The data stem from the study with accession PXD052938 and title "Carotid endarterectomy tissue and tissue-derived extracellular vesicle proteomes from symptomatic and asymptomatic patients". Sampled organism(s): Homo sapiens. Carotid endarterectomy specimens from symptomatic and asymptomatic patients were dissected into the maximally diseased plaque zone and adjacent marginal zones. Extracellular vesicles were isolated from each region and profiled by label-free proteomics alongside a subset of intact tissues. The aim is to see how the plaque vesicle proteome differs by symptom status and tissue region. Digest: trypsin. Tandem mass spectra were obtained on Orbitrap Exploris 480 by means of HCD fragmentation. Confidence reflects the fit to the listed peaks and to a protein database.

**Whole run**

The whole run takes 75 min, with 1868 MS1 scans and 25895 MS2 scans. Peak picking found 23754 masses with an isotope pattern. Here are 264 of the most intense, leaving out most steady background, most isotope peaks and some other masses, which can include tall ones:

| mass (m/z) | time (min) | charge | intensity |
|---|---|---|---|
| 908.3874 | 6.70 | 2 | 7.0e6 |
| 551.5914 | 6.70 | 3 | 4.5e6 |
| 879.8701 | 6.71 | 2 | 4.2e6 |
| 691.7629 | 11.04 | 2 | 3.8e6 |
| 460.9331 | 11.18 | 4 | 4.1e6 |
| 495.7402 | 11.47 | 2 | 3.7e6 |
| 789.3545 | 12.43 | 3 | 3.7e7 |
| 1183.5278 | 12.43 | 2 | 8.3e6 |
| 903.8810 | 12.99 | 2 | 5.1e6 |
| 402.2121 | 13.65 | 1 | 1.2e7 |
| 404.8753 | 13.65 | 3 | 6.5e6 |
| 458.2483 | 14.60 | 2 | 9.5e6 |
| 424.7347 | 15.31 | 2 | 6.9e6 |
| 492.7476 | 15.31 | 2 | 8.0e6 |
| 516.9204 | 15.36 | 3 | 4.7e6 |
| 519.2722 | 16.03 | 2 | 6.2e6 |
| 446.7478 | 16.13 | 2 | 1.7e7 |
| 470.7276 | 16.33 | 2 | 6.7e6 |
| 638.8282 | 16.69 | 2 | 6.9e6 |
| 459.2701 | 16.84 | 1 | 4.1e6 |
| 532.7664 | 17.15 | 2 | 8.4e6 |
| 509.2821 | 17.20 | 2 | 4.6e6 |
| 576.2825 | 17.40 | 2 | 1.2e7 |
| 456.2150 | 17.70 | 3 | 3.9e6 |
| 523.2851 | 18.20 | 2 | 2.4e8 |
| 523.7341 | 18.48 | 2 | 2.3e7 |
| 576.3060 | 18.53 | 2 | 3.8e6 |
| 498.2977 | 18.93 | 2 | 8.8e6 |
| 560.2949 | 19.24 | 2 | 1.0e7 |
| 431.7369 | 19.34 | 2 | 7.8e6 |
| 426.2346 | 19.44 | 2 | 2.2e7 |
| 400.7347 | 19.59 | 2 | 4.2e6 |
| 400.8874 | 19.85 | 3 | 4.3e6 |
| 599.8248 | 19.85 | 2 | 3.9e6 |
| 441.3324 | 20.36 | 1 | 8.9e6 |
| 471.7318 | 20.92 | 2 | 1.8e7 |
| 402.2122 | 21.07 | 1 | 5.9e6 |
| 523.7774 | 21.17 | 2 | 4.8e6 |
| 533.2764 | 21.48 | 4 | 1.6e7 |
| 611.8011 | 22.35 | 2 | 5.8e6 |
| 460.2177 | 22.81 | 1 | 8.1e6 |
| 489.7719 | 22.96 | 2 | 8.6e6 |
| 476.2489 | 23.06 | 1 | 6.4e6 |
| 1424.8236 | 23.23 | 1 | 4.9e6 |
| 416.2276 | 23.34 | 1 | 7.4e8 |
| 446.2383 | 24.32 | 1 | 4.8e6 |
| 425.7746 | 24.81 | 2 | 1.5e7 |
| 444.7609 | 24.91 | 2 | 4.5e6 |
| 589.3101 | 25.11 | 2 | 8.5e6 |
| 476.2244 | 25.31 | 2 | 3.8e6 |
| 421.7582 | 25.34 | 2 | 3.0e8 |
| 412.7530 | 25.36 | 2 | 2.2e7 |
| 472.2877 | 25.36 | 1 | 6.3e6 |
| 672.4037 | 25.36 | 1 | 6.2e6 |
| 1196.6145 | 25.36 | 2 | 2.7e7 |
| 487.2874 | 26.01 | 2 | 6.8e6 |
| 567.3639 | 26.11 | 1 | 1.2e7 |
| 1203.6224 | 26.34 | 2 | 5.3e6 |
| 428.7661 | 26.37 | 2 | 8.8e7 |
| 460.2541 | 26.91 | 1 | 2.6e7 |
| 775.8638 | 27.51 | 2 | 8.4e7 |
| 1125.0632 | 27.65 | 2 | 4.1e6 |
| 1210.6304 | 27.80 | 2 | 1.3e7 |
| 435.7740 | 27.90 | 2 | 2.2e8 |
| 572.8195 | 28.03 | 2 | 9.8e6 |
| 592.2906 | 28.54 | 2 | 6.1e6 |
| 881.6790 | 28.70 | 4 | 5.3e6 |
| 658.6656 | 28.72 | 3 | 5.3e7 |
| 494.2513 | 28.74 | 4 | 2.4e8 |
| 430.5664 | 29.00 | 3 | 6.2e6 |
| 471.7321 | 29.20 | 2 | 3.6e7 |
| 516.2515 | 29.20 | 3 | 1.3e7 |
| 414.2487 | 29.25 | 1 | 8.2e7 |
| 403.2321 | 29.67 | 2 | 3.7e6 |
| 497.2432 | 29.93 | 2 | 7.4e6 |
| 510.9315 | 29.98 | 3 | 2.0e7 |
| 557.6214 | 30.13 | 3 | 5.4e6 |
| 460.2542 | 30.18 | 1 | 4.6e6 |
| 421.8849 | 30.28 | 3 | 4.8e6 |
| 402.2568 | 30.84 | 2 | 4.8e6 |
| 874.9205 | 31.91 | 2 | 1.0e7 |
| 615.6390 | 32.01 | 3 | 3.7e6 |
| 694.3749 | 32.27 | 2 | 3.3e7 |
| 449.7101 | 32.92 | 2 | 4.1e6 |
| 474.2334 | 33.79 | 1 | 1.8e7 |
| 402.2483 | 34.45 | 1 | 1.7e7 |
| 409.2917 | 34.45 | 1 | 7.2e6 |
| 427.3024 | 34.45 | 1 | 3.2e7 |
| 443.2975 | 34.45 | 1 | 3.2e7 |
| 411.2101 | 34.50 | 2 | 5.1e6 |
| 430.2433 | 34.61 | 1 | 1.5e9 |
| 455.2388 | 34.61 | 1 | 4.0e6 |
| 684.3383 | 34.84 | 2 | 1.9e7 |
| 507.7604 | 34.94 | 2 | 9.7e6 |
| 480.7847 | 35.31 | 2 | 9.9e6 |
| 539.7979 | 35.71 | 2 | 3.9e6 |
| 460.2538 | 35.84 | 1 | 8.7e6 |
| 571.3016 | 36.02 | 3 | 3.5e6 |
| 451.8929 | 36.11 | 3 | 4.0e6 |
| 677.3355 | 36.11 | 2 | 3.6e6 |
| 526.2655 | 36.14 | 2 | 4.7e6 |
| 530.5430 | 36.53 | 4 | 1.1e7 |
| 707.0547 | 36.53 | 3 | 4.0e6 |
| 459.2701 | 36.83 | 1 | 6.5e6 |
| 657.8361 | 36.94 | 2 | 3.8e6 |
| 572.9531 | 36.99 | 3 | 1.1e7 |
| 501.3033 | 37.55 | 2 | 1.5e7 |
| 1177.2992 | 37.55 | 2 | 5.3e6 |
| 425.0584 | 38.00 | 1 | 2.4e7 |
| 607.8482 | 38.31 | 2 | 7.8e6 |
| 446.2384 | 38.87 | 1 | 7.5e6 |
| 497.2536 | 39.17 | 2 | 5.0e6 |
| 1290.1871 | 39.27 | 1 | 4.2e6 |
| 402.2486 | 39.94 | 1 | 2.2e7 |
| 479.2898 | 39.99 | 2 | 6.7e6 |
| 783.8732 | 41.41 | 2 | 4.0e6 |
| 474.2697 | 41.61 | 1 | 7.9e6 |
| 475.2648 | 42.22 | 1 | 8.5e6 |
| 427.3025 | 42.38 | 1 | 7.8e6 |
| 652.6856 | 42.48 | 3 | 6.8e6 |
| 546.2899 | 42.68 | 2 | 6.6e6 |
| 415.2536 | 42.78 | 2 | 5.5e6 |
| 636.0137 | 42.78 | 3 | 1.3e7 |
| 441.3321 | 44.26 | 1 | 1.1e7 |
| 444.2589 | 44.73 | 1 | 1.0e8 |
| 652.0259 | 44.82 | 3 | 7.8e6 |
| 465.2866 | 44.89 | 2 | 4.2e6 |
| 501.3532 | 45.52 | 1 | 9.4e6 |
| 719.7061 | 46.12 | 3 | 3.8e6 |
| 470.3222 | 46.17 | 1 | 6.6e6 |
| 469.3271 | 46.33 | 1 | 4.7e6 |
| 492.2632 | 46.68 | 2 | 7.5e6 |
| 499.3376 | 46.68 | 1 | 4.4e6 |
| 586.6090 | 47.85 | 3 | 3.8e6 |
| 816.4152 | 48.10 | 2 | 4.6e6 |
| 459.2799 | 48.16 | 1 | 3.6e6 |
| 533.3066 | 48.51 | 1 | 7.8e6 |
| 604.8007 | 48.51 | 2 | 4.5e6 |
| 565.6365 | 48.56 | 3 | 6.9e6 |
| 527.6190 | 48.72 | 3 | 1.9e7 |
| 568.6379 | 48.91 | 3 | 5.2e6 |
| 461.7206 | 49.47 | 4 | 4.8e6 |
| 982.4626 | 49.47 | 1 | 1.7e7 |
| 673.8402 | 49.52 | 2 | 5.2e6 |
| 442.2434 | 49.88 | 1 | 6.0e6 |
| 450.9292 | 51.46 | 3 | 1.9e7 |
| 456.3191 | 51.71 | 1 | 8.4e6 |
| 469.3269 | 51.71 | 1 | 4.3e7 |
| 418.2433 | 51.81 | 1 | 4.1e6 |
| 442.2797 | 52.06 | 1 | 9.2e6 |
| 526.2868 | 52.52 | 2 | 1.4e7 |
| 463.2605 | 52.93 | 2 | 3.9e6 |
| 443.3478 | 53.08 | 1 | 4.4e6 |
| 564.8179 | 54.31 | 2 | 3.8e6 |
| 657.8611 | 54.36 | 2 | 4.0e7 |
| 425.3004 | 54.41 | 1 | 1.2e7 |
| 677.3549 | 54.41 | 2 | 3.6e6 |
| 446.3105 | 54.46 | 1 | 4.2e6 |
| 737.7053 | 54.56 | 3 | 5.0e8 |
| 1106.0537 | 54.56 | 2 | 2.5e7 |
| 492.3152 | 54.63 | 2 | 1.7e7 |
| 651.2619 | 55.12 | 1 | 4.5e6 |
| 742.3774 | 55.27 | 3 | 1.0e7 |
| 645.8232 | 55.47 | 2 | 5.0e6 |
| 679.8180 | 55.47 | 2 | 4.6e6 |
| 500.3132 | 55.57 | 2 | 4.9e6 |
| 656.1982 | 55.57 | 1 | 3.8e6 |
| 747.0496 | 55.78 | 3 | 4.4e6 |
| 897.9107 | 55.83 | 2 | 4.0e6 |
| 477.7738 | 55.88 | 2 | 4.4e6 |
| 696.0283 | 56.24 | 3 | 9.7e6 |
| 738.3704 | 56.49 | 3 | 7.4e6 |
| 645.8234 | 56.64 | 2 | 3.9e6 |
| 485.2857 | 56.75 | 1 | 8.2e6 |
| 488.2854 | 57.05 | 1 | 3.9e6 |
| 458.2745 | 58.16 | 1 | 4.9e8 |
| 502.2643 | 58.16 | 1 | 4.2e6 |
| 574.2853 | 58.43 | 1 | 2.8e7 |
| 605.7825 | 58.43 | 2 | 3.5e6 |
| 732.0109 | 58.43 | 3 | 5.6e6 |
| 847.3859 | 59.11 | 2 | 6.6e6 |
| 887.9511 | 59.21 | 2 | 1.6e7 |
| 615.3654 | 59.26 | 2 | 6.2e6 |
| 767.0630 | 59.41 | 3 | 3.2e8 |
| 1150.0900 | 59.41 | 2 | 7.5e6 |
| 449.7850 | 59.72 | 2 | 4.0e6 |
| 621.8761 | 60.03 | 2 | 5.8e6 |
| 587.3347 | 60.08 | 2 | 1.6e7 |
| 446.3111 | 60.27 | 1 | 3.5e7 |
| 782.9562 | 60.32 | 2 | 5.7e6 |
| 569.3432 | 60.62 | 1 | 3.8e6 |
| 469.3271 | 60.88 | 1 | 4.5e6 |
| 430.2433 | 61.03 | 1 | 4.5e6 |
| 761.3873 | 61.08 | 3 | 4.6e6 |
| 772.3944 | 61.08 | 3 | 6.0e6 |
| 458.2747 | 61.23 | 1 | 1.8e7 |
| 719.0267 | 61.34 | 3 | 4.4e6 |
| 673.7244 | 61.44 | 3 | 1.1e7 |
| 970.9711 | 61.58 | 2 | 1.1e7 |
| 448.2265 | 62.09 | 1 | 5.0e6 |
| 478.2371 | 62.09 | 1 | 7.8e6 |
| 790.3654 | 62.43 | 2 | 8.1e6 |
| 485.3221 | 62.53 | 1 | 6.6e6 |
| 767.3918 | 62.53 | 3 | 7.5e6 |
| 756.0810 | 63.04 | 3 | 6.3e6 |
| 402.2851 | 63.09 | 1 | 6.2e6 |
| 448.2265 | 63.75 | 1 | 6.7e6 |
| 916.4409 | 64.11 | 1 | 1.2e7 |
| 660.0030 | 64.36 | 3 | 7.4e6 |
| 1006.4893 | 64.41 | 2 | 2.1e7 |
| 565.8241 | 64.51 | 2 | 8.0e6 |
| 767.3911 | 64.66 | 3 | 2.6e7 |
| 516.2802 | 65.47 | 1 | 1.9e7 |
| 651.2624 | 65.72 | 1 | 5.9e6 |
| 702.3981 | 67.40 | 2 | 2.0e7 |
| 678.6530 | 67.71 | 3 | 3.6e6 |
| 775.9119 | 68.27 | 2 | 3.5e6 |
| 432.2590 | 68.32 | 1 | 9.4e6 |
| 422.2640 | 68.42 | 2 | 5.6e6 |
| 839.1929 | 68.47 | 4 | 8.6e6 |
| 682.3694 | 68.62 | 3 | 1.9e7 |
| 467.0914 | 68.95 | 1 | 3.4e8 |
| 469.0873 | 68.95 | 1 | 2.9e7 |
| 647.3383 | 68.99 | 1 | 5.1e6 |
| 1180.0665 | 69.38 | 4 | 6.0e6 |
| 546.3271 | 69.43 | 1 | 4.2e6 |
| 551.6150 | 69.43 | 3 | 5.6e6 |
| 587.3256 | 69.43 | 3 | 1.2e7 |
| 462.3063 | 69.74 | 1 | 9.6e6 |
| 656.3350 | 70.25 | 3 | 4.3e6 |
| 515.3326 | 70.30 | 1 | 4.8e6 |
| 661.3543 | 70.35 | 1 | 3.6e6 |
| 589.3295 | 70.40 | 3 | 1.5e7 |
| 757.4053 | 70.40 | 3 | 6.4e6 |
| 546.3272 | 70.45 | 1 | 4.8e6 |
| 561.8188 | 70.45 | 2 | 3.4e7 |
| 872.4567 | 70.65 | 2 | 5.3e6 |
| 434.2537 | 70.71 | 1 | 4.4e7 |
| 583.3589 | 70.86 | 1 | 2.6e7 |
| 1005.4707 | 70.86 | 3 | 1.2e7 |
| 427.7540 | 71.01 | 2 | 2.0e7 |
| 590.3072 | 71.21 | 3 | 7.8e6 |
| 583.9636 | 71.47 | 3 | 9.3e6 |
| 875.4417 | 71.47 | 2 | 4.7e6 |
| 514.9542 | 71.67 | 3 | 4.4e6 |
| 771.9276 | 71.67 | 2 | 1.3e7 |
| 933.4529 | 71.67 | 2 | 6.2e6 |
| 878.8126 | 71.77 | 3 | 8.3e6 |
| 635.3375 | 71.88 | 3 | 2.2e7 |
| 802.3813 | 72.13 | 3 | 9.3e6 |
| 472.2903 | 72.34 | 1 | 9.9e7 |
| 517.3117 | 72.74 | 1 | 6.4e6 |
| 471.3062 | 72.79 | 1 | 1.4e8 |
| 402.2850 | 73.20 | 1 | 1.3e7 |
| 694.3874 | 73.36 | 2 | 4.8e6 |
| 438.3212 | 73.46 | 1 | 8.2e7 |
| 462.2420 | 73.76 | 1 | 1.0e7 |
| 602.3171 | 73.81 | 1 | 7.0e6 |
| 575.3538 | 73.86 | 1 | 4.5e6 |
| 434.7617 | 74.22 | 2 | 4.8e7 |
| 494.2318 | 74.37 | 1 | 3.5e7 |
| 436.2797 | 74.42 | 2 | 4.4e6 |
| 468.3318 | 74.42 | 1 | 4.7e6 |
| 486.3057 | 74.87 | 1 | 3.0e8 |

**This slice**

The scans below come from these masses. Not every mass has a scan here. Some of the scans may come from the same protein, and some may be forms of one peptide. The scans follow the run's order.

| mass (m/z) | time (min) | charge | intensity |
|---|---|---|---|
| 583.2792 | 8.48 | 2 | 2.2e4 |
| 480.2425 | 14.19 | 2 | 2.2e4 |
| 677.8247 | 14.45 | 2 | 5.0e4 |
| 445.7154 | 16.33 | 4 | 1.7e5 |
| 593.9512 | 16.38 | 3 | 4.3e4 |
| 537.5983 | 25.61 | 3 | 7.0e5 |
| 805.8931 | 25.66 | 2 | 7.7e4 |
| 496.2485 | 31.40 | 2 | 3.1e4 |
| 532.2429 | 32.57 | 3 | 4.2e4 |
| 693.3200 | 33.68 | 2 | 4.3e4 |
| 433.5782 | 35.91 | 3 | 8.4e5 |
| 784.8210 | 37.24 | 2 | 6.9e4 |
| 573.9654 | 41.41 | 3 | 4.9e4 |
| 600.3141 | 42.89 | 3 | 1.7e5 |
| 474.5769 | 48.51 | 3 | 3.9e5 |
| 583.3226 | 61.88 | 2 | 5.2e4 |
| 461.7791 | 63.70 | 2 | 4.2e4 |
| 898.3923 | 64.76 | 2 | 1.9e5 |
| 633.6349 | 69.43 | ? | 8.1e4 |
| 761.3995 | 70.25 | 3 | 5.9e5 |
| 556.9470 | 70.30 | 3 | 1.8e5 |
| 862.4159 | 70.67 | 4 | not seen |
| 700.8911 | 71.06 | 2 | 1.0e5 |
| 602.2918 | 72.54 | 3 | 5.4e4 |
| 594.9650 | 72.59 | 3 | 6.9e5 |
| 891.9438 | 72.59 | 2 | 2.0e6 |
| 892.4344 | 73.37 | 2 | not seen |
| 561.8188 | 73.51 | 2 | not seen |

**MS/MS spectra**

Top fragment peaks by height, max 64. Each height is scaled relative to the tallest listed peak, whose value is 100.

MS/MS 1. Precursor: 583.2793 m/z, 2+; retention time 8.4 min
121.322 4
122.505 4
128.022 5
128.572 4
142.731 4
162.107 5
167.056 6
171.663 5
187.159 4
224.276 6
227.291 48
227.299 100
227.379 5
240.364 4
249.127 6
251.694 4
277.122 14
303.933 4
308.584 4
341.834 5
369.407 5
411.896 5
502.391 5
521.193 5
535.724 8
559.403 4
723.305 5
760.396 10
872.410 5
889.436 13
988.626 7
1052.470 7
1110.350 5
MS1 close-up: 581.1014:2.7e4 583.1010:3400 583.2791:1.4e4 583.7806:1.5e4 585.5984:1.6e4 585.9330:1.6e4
Sequences that fit:
1. LM[Dioxidation]EDLDRNK (90%)
Peak identities: 249.13 [a(2)], 277.12 [b(2)], 521.19 [b(4)], 760.40 [y(6)], 872.41 [y(7)-NH3], 889.44 [y(7)], 1052.47 [y(8)]

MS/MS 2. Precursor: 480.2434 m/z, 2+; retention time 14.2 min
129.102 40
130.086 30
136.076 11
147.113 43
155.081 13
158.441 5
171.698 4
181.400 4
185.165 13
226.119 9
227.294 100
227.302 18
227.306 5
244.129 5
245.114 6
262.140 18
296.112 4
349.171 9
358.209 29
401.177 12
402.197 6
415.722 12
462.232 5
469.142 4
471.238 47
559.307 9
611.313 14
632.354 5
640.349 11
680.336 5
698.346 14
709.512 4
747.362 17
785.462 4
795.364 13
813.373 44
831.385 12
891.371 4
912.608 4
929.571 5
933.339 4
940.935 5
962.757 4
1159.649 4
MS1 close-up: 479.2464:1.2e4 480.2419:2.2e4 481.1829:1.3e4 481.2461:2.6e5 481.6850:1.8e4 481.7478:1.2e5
Sequences that fit:
1. EDRPLSDK (99%)
Peak identities: 129.10 [y(1)-H2O], 130.09 [y(1)-NH3], 147.11 [y(1)], 244.13 [y(2)-H2O], 245.11 [y(2)-NH3], 262.14 [y(2)], 349.17 [y(3)], 358.21 [y(6)^2], 401.18 [b(3)], 415.72 [y(7)^2], 471.24 [precursor-H2O^2], 559.31 [y(5)], 611.31 [b(5)], 680.34 [b(6)-H2O], 698.35 [b(6)], 795.36 [b(7)-H2O], 813.37 [b(7)]

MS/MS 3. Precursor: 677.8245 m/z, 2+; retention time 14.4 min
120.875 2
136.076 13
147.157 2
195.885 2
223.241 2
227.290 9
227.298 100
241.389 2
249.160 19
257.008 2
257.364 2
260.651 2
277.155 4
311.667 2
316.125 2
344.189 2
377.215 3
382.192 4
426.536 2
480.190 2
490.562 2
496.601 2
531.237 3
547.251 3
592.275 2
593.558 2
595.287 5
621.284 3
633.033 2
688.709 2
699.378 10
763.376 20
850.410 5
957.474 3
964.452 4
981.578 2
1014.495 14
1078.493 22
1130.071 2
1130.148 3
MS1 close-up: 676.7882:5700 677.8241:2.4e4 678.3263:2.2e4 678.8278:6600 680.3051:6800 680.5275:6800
Sequences that fit:
1. IYGGNSPAAM[Oxidation]TTR (99%)
Peak identities: 136.08 [Y immonium], 249.16 [a(2)], 277.16 [b(2)], 316.13 [int GGNS], 377.22 [y(3)], 382.19 [y(7)^2], 531.24 [y(11)-NH3^2], 592.28 [b(6)], 595.29 [y(5)], 621.28 [y(12)^2], 699.38 [y(7)-CH4SO], 763.38 [y(7)], 850.41 [y(8)], 957.47 [y(10)-CH4SO], 964.45 [y(9)], 1014.50 [y(11)-CH4SO], 1078.49 [y(11)]

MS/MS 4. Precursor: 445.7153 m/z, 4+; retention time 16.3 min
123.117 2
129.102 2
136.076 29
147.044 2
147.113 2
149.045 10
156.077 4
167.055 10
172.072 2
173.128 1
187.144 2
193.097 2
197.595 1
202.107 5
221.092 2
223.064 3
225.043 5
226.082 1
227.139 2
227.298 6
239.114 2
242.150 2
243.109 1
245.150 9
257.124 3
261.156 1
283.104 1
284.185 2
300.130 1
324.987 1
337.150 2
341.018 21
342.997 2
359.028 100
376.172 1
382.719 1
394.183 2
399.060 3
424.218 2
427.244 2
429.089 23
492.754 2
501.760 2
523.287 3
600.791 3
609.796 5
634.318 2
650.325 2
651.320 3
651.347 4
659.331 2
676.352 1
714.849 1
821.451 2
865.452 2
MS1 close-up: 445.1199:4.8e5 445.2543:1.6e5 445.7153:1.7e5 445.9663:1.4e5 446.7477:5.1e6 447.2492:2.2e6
Sequences that fit:
1. YGNQVSEHTLGTVHTH (99%)
Peak identities: 136.08 [Y immonium], 156.08 [y(1)], 193.10 [a(2)], 197.60 [y(3)^2], 221.09 [b(2)], 239.11 [y(2)-H2O], 257.12 [y(2)], 300.13 [int GNQ], 376.17 [y(3)-H2O], 394.18 [y(3)], 492.75 [y(9)-H2O^2], 501.76 [y(9)^2], 600.79 [y(11)-H2O^2], 609.80 [y(11)^2], 650.33 [y(12)-H2O^2], 651.32 [y(6)], 659.33 [y(12)^2], 714.85 [y(13)-NH3^2], 865.45 [y(8)]

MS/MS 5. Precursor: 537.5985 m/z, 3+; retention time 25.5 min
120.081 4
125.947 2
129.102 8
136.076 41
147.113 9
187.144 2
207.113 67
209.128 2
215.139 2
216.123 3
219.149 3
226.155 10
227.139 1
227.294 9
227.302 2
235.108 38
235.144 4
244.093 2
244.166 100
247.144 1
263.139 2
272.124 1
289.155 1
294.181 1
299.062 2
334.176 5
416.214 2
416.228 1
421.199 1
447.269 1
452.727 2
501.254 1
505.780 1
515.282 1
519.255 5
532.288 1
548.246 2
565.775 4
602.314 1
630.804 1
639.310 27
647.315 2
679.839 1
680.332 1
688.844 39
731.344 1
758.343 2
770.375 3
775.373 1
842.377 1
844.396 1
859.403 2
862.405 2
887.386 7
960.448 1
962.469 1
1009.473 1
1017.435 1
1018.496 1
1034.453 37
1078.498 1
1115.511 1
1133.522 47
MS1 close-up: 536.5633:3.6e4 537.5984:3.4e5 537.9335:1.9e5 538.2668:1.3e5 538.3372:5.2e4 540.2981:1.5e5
Sequences that fit:
1. AYVFERDQSVGDPK (99%)
Peak identities: 120.08 [F immonium], 129.10 [y(1)-H2O], 136.08 [Y immonium], 147.11 [y(1)], 207.11 [a(2)], 219.15 [int VF-CO], 226.16 [y(2)-H2O], 227.14 [y(2)-NH3], 235.11 [b(2)], 235.14 [int YV-CO], 244.09 [int DQ], 244.17 [y(2)], 247.14 [int VF], 263.14 [int YV], 272.12 [int VGD], 334.18 [b(3)], 416.21 [y(4)], 501.25 [y(9)^2], 515.28 [y(5)], 532.29 [int VFER], 548.25 [int FERD], 565.78 [y(10)^2], 602.31 [y(6)], 639.31 [y(11)^2], 679.84 [y(12)-H2O^2], 680.33 [y(12)-NH3^2], 688.84 [y(12)^2], 770.38 [y(13)^2], 1009.47 [b(8)], 1078.50 [b(9)-H2O]

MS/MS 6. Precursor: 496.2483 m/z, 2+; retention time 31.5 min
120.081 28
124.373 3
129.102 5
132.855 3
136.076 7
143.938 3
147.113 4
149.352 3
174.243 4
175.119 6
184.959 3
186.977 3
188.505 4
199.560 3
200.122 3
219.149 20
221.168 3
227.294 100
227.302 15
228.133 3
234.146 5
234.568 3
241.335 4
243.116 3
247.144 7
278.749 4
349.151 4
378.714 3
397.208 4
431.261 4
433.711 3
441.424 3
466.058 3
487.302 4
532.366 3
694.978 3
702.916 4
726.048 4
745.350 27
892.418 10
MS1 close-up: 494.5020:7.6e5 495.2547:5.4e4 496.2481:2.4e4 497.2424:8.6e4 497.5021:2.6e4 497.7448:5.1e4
Sequences that fit:
1. VFSNFYSK (99%)
Peak identities: 120.08 [F immonium], 129.10 [y(1)-H2O], 136.08 [Y immonium], 147.11 [y(1)], 219.15 [a(2)], 234.15 [y(2)], 247.14 [b(2)], 349.15 [int FSN], 397.21 [y(3)], 745.35 [y(6)], 892.42 [y(7)]

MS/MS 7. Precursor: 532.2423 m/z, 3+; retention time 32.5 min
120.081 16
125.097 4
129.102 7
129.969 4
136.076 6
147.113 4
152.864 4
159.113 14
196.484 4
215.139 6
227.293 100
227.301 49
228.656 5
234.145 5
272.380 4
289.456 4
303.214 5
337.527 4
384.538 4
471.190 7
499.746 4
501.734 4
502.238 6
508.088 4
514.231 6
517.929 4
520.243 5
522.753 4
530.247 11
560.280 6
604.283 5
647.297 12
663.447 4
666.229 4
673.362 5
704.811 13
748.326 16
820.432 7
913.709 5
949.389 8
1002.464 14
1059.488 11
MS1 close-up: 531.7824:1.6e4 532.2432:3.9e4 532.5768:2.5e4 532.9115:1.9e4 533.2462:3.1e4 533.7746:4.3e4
Sequences that fit:
1. VSDSFGPGEWDDRK (99%)
Peak identities: 120.08 [F immonium], 129.10 [y(1)-H2O], 147.11 [y(1)], 159.11 [a(2)], 303.21 [y(2)], 501.73 [y(8)^2], 530.25 [y(9)^2], 647.30 [y(11)^2], 704.81 [y(12)^2], 748.33 [y(13)^2], 1002.46 [y(8)], 1059.49 [y(9)]

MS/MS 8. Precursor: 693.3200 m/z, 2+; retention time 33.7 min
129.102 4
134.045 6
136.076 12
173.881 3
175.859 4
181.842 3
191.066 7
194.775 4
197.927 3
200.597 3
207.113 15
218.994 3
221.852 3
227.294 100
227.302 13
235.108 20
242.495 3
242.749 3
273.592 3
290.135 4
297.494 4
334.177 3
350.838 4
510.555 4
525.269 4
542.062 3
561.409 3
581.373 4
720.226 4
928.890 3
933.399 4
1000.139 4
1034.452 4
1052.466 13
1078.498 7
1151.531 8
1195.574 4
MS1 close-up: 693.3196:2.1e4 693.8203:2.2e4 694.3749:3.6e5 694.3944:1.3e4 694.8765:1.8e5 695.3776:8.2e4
Against scan 5, the neutral mass is about 225.15 Da lighter. Recurring here: that scan's b(2) and b(3). Moved by the same mass: that scan's y(4) to 191.07 (y(2) here), y(5) to 290.14 (y(3) here).
Sequences that fit:
1. AYVFERDQSVGD (90%)
Peak identities: 134.05 [y(1)], 136.08 [Y immonium], 191.07 [y(2)], 207.11 [a(2)], 235.11 [b(2)], 290.14 [y(3)], 334.18 [b(3)], 1034.45 [y(9)-H2O], 1052.47 [y(9)], 1078.50 [b(9)-H2O], 1151.53 [y(10)], 1195.57 [b(10)]

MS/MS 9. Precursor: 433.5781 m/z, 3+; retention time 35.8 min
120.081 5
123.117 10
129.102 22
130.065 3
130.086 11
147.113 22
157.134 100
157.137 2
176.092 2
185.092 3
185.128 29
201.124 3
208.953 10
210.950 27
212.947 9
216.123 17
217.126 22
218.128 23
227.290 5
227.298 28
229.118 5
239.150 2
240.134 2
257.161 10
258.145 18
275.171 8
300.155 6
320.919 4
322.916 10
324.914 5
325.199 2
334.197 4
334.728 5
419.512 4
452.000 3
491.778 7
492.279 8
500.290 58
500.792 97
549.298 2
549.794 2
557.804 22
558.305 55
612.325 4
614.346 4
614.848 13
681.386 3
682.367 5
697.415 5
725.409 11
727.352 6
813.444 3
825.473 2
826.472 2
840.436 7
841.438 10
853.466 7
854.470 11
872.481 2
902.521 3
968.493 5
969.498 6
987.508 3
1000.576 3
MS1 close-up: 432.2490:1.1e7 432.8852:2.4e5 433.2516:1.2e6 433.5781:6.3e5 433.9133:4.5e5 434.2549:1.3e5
Sequences that fit:
1. ALDPARWTIQK (99%)
Peak identities: 129.10 [y(1)-H2O], 130.09 [y(1)-NH3], 147.11 [y(1)], 157.13 [a(2)], 185.13 [b(2)], 257.16 [y(2)-H2O], 258.15 [y(2)-NH3], 275.17 [y(2)], 300.16 [b(3)], 325.20 [int PAR], 491.78 [y(8)-NH3^2], 492.28 [y(8)-NH3^2 13C], 500.29 [y(8)^2], 557.80 [y(9)^2], 612.33 [int PARWT], 614.35 [y(10)^2], 725.41 [int PARWTI], 902.52 [y(7)]

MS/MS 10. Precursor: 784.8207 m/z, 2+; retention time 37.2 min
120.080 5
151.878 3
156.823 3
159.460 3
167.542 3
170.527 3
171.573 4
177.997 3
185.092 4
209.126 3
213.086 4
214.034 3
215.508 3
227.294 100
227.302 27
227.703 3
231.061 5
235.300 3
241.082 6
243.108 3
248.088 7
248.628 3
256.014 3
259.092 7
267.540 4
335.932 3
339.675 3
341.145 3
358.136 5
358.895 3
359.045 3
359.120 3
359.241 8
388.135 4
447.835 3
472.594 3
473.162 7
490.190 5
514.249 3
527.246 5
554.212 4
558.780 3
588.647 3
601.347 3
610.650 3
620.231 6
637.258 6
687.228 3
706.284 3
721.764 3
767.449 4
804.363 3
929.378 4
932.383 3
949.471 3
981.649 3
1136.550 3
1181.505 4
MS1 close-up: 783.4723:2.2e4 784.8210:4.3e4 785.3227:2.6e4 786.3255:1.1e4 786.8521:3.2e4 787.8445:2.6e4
Sequences that fit:
1. EEEPSSSSVFNQND (90%)
Peak identities: 120.08 [F immonium], 231.06 [y(2)-NH3], 241.08 [b(2)-H2O], 248.09 [y(2)], 259.09 [b(2)], 358.14 [y(3)-H2O], 359.12 [y(3)-NH3], 388.14 [b(3)], 473.16 [y(4)-NH3], 490.19 [y(4)], 554.21 [b(5)-H2O], 620.23 [y(5)-NH3], 637.26 [y(5)], 932.38 [b(9)], 1181.51 [y(11)]

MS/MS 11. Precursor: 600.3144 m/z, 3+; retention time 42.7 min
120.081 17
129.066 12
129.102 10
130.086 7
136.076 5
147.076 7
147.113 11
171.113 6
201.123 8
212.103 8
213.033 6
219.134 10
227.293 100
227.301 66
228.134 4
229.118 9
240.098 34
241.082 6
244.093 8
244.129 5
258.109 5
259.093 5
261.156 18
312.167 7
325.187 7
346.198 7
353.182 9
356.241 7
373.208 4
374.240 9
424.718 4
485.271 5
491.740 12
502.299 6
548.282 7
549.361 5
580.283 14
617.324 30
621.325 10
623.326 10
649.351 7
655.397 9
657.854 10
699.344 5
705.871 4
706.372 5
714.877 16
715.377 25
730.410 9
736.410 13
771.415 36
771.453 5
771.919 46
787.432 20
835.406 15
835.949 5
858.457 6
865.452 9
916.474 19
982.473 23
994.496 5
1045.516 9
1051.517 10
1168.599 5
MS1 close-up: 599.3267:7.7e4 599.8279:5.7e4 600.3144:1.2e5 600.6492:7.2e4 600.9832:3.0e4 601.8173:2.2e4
Sequences that fit:
1. EQLNRIEEGLDQINK (99%)
Peak identities: 129.10 [y(1)-H2O], 130.09 [y(1)-NH3], 147.11 [y(1)], 171.11 [int GL], 201.12 [int LD-CO], 228.13 [int LN], 229.12 [int LD], 240.10 [b(2)-H2O], 241.08 [b(2)-NH3], 244.09 [int DQ], 244.13 [y(2)-NH3], 258.11 [b(2)], 259.09 [int EE], 261.16 [y(2)], 312.17 [b(5)-H2O^2], 353.18 [b(3)-H2O], 374.24 [y(3)], 485.27 [y(4)-NH3], 502.30 [y(4)], 617.32 [y(5)], 623.33 [b(5)-H2O], 657.85 [y(11)^2], 705.87 [y(12)-H2O^2], 706.37 [y(12)-H2O^2 13C], 714.88 [y(12)^2], 715.38 [y(12)^2 13C], 730.41 [y(6)], 736.41 [b(6)-H2O], 771.42 [y(13)^2], 771.92 [y(13)^2 13C], 787.43 [y(7)], 865.45 [b(7)-H2O], 916.47 [y(8)], 994.50 [b(8)-H2O], 1045.52 [y(9)], 1051.52 [b(9)-H2O]

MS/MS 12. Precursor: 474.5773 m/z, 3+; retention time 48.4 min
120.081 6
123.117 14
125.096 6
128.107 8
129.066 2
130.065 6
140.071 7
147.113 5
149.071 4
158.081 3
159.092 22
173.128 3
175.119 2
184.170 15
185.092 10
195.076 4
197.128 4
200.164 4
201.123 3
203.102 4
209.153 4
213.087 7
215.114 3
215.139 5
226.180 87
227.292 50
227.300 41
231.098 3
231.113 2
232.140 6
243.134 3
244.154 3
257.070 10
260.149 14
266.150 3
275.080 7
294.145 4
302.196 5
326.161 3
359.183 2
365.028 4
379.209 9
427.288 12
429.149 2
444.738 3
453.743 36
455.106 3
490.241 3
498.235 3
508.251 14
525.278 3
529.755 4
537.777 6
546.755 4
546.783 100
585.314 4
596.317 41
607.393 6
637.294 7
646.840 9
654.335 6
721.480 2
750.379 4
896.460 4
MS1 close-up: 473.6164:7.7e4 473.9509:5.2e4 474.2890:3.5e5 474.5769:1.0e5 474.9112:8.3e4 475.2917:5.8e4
Sequences that fit:
1. ETVWRLEEFGR (99%)
Peak identities: 120.08 [F immonium], 159.09 [W immonium], 173.13 [int TV-CO], 175.12 [y(1)], 201.12 [int TV], 203.10 [a(2)], 213.09 [b(2)-H2O], 215.11 [y(2)-NH3], 215.14 [int LE-CO], 231.10 [b(2)], 232.14 [y(2)], 243.13 [int LE], 379.21 [y(3)], 444.74 [y(7)-H2O^2], 453.74 [y(7)^2], 490.24 [y(4)-H2O], 498.24 [b(4)-H2O], 508.25 [y(4)], 537.78 [y(8)-H2O^2], 546.78 [y(8)^2], 585.31 [int WRLE], 596.32 [y(9)^2], 637.29 [y(5)], 646.84 [y(10)^2], 654.34 [b(5)-H2O], 750.38 [y(6)], 896.46 [b(7)-H2O]

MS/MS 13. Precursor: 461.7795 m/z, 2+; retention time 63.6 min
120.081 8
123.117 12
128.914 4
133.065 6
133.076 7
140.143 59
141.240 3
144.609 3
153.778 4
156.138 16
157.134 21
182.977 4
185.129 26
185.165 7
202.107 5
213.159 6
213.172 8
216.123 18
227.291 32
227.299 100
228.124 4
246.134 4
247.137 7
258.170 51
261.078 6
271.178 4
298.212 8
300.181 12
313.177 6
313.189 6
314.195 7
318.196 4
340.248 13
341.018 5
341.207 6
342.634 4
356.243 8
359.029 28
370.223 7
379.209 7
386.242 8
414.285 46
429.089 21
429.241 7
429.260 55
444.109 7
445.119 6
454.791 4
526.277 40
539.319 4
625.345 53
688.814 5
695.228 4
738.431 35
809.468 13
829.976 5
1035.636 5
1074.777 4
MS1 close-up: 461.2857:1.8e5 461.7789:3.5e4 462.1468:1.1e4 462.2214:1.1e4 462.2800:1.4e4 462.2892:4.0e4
Sequences that fit:
1. LAIVFFGR (99%)
Peak identities: 120.08 [F immonium], 157.13 [a(2)], 185.13 [b(2)], 298.21 [b(3)], 313.18 [y(5)^2], 379.21 [y(3)], 526.28 [y(4)], 625.35 [y(5)], 738.43 [y(6)], 809.47 [y(7)]

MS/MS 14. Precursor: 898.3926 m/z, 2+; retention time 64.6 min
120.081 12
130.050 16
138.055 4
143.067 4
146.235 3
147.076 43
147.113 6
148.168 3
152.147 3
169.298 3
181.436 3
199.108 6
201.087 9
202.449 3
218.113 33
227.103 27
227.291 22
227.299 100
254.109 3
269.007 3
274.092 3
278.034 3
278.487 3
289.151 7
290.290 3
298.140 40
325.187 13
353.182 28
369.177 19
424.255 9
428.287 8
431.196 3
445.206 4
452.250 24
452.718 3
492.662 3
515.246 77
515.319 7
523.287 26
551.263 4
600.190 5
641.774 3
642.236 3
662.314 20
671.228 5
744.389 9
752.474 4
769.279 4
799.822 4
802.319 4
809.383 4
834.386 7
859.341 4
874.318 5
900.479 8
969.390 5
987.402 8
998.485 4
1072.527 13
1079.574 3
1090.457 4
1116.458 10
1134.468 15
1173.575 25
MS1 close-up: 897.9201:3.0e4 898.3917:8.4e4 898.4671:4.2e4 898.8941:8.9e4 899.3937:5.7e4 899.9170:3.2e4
Sequences that fit:
1. LSGGDDDAAGQFFPEAAQ (90%)
Peak identities: 120.08 [F immonium], 130.05 [y(1)-NH3], 147.08 [y(1)], 201.09 [y(2)-NH3], 218.11 [y(2)], 289.15 [y(3)], 298.14 [int PEA], 369.18 [int PEAA], 445.21 [int FPEA], 515.25 [y(5)], 642.24 [b(7)-H2O], 662.31 [y(6)], 802.32 [b(9)], 809.38 [y(7)], 859.34 [b(10)], 969.39 [b(11)-H2O], 987.40 [b(11)], 1116.46 [b(12)-H2O], 1134.47 [b(12)]

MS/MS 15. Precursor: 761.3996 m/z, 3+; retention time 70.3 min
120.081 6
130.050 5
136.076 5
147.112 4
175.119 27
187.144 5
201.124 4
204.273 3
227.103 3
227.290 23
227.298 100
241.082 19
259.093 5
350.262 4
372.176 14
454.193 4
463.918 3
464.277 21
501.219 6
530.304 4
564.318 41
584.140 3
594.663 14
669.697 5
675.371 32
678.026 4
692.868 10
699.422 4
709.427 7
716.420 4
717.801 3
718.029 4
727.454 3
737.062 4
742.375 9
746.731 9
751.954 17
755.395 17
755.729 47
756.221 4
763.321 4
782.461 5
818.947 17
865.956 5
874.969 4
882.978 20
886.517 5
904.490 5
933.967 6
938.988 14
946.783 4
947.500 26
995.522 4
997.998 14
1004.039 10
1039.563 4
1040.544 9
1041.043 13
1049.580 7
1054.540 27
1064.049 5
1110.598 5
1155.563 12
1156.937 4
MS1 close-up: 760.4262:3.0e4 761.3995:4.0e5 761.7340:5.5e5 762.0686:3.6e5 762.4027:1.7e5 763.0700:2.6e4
Sequences that fit:
1. [Acetyl]-SELEQLRQEAEQLRNQIR (99%)
Peak identities: 130.05 [b(1)], 175.12 [y(1)], 241.08 [b(2)-H2O], 259.09 [b(2)], 372.18 [b(3)], 464.28 [y(7)^2], 501.22 [b(4)], 530.30 [y(4)], 564.32 [y(9)^2], 675.37 [y(16)^3], 692.87 [y(11)^2], 755.40 [precursor-H2O^3], 755.73 [precursor-NH3^3], 782.46 [y(6)-NH3], 818.95 [y(13)-NH3^2], 882.98 [y(14)-NH3^2], 933.97 [b(15)^2], 947.50 [y(15)-NH3^2], 998.00 [b(16)^2], 1004.04 [y(16)-NH3^2], 1039.56 [y(8)-NH3], 1054.54 [b(17)^2], 1110.60 [y(9)-NH3], 1155.56 [b(9)]

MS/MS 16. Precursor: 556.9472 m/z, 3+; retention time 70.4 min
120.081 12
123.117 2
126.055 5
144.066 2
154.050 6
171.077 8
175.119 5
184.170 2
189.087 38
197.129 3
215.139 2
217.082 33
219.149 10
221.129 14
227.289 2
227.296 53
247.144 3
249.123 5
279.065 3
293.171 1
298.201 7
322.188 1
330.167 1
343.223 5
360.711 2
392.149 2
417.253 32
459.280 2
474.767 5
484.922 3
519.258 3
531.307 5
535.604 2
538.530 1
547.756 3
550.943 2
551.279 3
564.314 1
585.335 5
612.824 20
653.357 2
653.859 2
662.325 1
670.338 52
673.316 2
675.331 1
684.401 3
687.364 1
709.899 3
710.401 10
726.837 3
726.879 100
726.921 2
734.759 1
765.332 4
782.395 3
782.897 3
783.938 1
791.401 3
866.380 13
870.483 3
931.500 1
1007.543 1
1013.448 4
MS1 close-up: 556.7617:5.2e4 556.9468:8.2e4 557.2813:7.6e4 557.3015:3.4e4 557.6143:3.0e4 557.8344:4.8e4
Sequences that fit:
1. SELDM[Dioxidation]LDIREIFR (90%)
Peak identities: 120.08 [F immonium], 175.12 [y(1)], 189.09 [a(2)], 217.08 [b(2)], 279.07 [int DM[Dioxidation]], 322.19 [y(2)], 330.17 [b(3)], 360.71 [y(5)^2], 392.15 [int LDM[Dioxidation]], 417.25 [y(6)^2], 474.77 [y(7)^2], 484.92 [y(11)^3], 531.31 [y(8)^2], 550.94 [precursor-H2O^3], 551.28 [precursor-H2O^3 13C], 564.31 [y(4)], 612.82 [y(9)^2], 670.34 [y(10)^2], 726.88 [y(11)^2], 782.40 [y(12)-H2O^2], 782.90 [y(12)-H2O^2 13C], 791.40 [y(12)^2], 931.50 [y(7)-NH3]

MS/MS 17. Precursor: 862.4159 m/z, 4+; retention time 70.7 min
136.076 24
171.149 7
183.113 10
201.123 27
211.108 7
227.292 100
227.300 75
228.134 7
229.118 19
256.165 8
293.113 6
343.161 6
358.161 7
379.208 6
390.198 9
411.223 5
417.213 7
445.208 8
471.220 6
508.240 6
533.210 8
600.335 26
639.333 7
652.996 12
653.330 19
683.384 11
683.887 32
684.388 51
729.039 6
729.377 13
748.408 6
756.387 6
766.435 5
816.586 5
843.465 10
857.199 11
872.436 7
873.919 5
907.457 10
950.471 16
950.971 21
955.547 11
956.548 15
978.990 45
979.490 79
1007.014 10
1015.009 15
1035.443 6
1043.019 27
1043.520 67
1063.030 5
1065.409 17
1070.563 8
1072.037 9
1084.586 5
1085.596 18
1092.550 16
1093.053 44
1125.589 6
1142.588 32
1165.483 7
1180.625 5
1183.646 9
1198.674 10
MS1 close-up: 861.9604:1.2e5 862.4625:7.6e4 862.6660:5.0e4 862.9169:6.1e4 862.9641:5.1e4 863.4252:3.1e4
Sequences that fit:
1. DLNQDSYNDVVVGAPLEDNHAGAIYIFHGFR (90%)
Peak identities: 136.08 [Y immonium], 201.12 [a(2)], 211.11 [b(2)-H2O], 228.13 [int VGA], 229.12 [b(2)], 256.17 [int VVG], 343.16 [b(3)], 379.21 [y(3)], 411.22 [int APLE], 471.22 [b(4)], 653.00 [y(17)^3], 653.33 [y(17)^3 13C], 873.92 [y(15)^2], 978.99 [y(17)^2], 979.49 [y(17)^2 13C], 1043.02 [y(19)^2], 1065.41 [b(9)], 1092.55 [y(20)^2], 1180.63 [y(10)]
Further peaks fit a co-eluting peptide: EVEPALELLEPIDQK [z=2] - 358.16 [b(3)], 390.20 [y(3)], 600.34 [y(5)], 639.33 [b(6)], 729.38 [y(6)], 955.55 [y(8)], 1084.59 [y(9)]

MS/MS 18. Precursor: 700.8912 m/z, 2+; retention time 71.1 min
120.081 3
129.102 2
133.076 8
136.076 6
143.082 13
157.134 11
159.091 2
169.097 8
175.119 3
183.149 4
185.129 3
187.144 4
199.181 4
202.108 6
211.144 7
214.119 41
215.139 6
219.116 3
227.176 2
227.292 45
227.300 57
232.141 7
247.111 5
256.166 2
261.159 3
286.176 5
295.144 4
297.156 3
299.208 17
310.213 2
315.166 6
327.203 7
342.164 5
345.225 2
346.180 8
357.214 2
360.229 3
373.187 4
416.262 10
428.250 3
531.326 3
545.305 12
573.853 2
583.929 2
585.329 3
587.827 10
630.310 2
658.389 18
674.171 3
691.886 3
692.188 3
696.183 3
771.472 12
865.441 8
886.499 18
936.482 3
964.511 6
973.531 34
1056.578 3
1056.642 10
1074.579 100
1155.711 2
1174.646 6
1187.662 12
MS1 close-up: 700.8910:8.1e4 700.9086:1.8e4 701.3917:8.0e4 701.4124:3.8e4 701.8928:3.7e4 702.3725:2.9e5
Sequences that fit:
1. AAAITSDILEALGR (99%)
Peak identities: 143.08 [b(2)], 157.13 [int AI-CO], 175.12 [y(1)], 185.13 [int AI], 187.14 [int IT-CO], 199.18 [int IL-CO], 214.12 [b(3)], 215.14 [int IT], 227.18 [int IL], 232.14 [y(2)], 256.17 [int AAI], 286.18 [int AIT], 299.21 [a(4)], 327.20 [b(4)], 345.23 [y(3)], 357.21 [int AAIT], 416.26 [y(4)], 428.25 [b(5)], 545.31 [y(5)], 585.33 [y(11)-H2O^2], 630.31 [b(7)], 658.39 [y(6)], 691.89 [precursor-H2O^2], 771.47 [y(7)], 886.50 [y(8)], 973.53 [y(9)], 1074.58 [y(10)], 1187.66 [y(11)]

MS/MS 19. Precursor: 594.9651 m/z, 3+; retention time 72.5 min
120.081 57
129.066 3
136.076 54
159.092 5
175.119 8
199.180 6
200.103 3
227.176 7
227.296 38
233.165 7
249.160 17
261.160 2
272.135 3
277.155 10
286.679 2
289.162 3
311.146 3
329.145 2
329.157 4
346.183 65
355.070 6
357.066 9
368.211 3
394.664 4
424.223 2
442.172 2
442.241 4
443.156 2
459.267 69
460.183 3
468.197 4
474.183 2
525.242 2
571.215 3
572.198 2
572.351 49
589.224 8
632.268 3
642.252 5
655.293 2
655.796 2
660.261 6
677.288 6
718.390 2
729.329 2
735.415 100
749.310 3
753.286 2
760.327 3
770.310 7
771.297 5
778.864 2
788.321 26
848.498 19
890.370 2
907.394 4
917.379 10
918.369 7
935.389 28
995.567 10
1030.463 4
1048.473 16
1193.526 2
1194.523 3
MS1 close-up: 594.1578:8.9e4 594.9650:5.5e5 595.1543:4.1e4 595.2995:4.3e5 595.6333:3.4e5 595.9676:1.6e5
Sequences that fit:
1. WGTDEAQFIYILGNR (98%)
Peak identities: 120.08 [F immonium], 136.08 [Y immonium], 159.09 [W immonium], 175.12 [y(1)], 199.18 [int IL-CO], 200.10 [int AQ], 227.18 [int IL], 233.17 [int FI-CO], 249.16 [int IY-CO], 261.16 [int FI], 272.14 [y(2)-NH3], 277.16 [int IY], 286.68 [y(5)^2], 289.16 [y(2)], 329.15 [int EAQ], 329.16 [y(3)-NH3], 346.18 [y(3)], 368.21 [y(6)^2], 424.22 [int FIY], 442.17 [b(4)-H2O], 442.24 [y(4)-NH3], 459.27 [y(4)], 460.18 [b(4)], 571.22 [b(5)-H2O], 572.35 [y(5)], 589.22 [b(5)], 632.27 [a(6)], 642.25 [b(6)-H2O], 660.26 [b(6)], 718.39 [y(6)-NH3], 735.42 [y(6)], 760.33 [a(7)], 770.31 [b(7)-H2O], 771.30 [b(7)-NH3], 788.32 [b(7)], 848.50 [y(7)], 907.39 [a(8)], 917.38 [b(8)-H2O], 918.37 [b(8)-NH3], 935.39 [b(8)], 995.57 [y(8)], 1030.46 [b(9)-H2O], 1048.47 [b(9)], 1193.53 [b(10)-H2O]

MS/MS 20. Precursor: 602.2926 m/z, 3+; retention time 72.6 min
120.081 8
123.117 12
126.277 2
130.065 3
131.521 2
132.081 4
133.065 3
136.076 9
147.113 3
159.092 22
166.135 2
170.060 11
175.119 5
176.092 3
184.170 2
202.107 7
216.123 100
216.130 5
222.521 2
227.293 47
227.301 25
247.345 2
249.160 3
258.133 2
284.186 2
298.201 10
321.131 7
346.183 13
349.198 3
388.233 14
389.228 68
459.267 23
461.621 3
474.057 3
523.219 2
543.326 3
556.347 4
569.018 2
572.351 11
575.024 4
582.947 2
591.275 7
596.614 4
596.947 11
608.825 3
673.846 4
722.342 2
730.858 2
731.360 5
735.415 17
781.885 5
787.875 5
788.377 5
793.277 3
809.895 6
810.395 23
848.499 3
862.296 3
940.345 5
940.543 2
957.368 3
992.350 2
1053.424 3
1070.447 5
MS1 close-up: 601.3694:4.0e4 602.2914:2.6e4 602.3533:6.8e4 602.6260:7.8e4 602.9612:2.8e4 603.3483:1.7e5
Against scan 19, the neutral mass is about 21.98 Da heavier. Shared peaks include scan 19's y(1), y(3), y(4), y(5), y(6) and y(7). Moved by the same mass: that scan's b(8) to 957.37, b(9) to 1070.45.
Sequences that fit:
1. WGTDEAQFIYILGNR + a sodium ion in place of a proton (+21.982 Da) (site open) (90%)
Peak identities: 120.08 [F immonium], 136.08 [Y immonium], 159.09 [W immonium], 175.12 [y(1)], 346.18 [y(3)], 459.27 [y(4)], 572.35 [y(5)], 596.61 [precursor-NH3^3], 722.34 [y(12)-NH3^2], 730.86 [y(12)^2], 735.42 [y(6)], 793.28 [b(7)-NH3], 809.90 [y(14)^2], 848.50 [y(7)], 940.35 [b(8)-NH3], 957.37 [b(8)], 1053.42 [b(9)-NH3], 1070.45 [b(9)]

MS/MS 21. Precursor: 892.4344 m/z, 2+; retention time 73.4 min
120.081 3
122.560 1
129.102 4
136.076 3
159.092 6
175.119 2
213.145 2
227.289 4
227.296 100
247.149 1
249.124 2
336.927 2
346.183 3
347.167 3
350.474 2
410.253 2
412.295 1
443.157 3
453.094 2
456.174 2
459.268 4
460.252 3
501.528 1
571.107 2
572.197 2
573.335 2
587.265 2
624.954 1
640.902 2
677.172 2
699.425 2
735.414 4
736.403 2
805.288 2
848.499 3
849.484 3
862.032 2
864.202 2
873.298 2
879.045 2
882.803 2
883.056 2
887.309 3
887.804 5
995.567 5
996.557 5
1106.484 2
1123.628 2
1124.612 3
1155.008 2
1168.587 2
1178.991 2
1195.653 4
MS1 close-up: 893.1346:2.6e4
Relative to scan 19, this peptide measures about 0.98 Da heavier. The peaks in common include that scan's y(1). Shifted by that mass: that scan's y(3) to 347.17, y(4) to 460.25, y(5) to 573.34, y(6) to 736.40, y(7) to 849.48.
Sequences that fit:
1. WGTDEAQFIYILGN[Deamidated]R (70%)
2. WGTDEAQ[Deamidated]FIYILGNR (15%)
The doubt is over which residue is modified.
Peak identities (first sequence): 120.08 [F immonium], 136.08 [Y immonium], 159.09 [W immonium], 175.12 [y(1)], 347.17 [y(3)], 460.25 [y(4)], 573.34 [y(5)], 736.40 [y(6)], 849.48 [y(7)], 996.56 [y(8)], 1124.61 [y(9)], 1195.65 [y(10)]

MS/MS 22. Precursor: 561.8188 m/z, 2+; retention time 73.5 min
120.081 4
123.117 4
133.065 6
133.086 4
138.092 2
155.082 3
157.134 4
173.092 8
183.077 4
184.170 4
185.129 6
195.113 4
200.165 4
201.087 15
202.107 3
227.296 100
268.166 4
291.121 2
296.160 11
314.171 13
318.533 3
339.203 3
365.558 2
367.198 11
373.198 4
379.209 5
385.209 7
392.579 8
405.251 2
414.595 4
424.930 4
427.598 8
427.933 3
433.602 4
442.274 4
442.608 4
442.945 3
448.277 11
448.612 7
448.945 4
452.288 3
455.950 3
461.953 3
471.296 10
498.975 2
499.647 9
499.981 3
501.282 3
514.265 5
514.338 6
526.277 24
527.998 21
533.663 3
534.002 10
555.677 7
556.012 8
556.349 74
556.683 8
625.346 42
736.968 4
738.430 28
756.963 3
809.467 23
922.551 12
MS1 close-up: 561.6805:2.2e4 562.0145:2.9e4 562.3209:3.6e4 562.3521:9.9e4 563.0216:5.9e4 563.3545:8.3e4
Relative to scan 13, the neutral mass is about 200.08 Da heavier. Shared peaks include scan 13's y(3), y(4), y(5), y(6) and y(7). Moved by the same mass: that scan's b(2) to 385.21 (b(4) here).
Sequences that fit:
1. EALAIVFFGR (99%)
Peak identities: 120.08 [F immonium], 173.09 [a(2)], 183.08 [b(2)-H2O], 201.09 [b(2)], 296.16 [b(3)-H2O], 314.17 [b(3)], 367.20 [b(4)-H2O], 379.21 [y(3)], 385.21 [b(4)], 526.28 [y(4)], 625.35 [y(5)], 738.43 [y(6)], 809.47 [y(7)], 922.55 [y(8)]

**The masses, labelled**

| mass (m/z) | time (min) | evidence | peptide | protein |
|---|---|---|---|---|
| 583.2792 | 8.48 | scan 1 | LM[Dioxidation]EDLDRNK | S100A6 |
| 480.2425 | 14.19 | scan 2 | EDRPLSDK | ITGB3 |
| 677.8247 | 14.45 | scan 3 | IYGGNSPAAM[Oxidation]TTR | AOC3 |
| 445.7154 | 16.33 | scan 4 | YGNQVSEHTLGTVHTH | AOC3 |
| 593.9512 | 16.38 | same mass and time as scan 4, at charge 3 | YGNQVSEHTLGTVHTH | AOC3 |
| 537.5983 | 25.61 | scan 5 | AYVFERDQSVGDPK | SCARB2 |
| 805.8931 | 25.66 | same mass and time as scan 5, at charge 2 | AYVFERDQSVGDPK | SCARB2 |
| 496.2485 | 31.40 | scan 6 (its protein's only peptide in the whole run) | VFSNFYSK | VIPR2 (rests on one peptide) |
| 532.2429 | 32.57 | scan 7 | VSDSFGPGEWDDRK | TMBIM1 |
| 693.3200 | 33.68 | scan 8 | AYVFERDQSVGD | SCARB2 |
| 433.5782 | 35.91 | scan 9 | ALDPARWTIQK | AOC3 |
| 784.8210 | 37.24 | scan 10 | EEEPSSSSVFNQND | AOC3 |
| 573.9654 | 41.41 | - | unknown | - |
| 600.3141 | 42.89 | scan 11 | EQLNRIEEGLDQINK | SNAP23 |
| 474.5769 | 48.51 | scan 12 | ETVWRLEEFGR | HLA-DRA |
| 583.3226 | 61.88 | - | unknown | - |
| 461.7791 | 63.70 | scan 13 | LAIVFFGR | AOC3 |
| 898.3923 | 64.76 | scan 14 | LSGGDDDAAGQFFPEAAQ | ANXA6 |
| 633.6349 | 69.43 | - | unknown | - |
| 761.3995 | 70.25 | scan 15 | [Acetyl]-SELEQLRQEAEQLRNQIR | GNB2 |
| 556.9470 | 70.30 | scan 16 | SELDM[Dioxidation]LDIREIFR | ANXA6 |
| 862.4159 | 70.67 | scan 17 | DLNQDSYNDVVVGAPLEDNHAGAIYIFHGFR | ITGA11 |
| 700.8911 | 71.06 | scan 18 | AAAITSDILEALGR | POSTN |
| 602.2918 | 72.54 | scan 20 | WGTDEAQFIYILGNR with a sodium ion in place of a proton (+21.982 Da); the site is not settled | ANXA6 |
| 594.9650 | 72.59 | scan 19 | WGTDEAQFIYILGNR | ANXA6 |
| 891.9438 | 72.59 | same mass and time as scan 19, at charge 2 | WGTDEAQFIYILGNR | ANXA6 |
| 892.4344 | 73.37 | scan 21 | WGTDEAQFIYILGN[Deamidated]R (site uncertain) | ANXA6 |
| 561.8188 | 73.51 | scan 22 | EALAIVFFGR | AOC3 |

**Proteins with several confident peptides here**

- Scans 3, 4, 9, 10, 13 and 22: 6 peptides of Amine oxidase [copper-containing] 3 (AOC3, Q16853). These scans cover residues 123-132, 253-263, 371-383, 507-522 and 639-652 of its 763 residues.
- Scans 5 and 8: 2 peptides of Lysosome membrane protein 2 (SCARB2, Q14108). These scans cover residues 116-129 of its 478 residues.
- Scans 14, 16, 19, 20 and 21: 3 peptides of Annexin A6 (ANXA6, P08133). These scans cover residues 192-206, 282-294 and 320-337 of its 673 residues.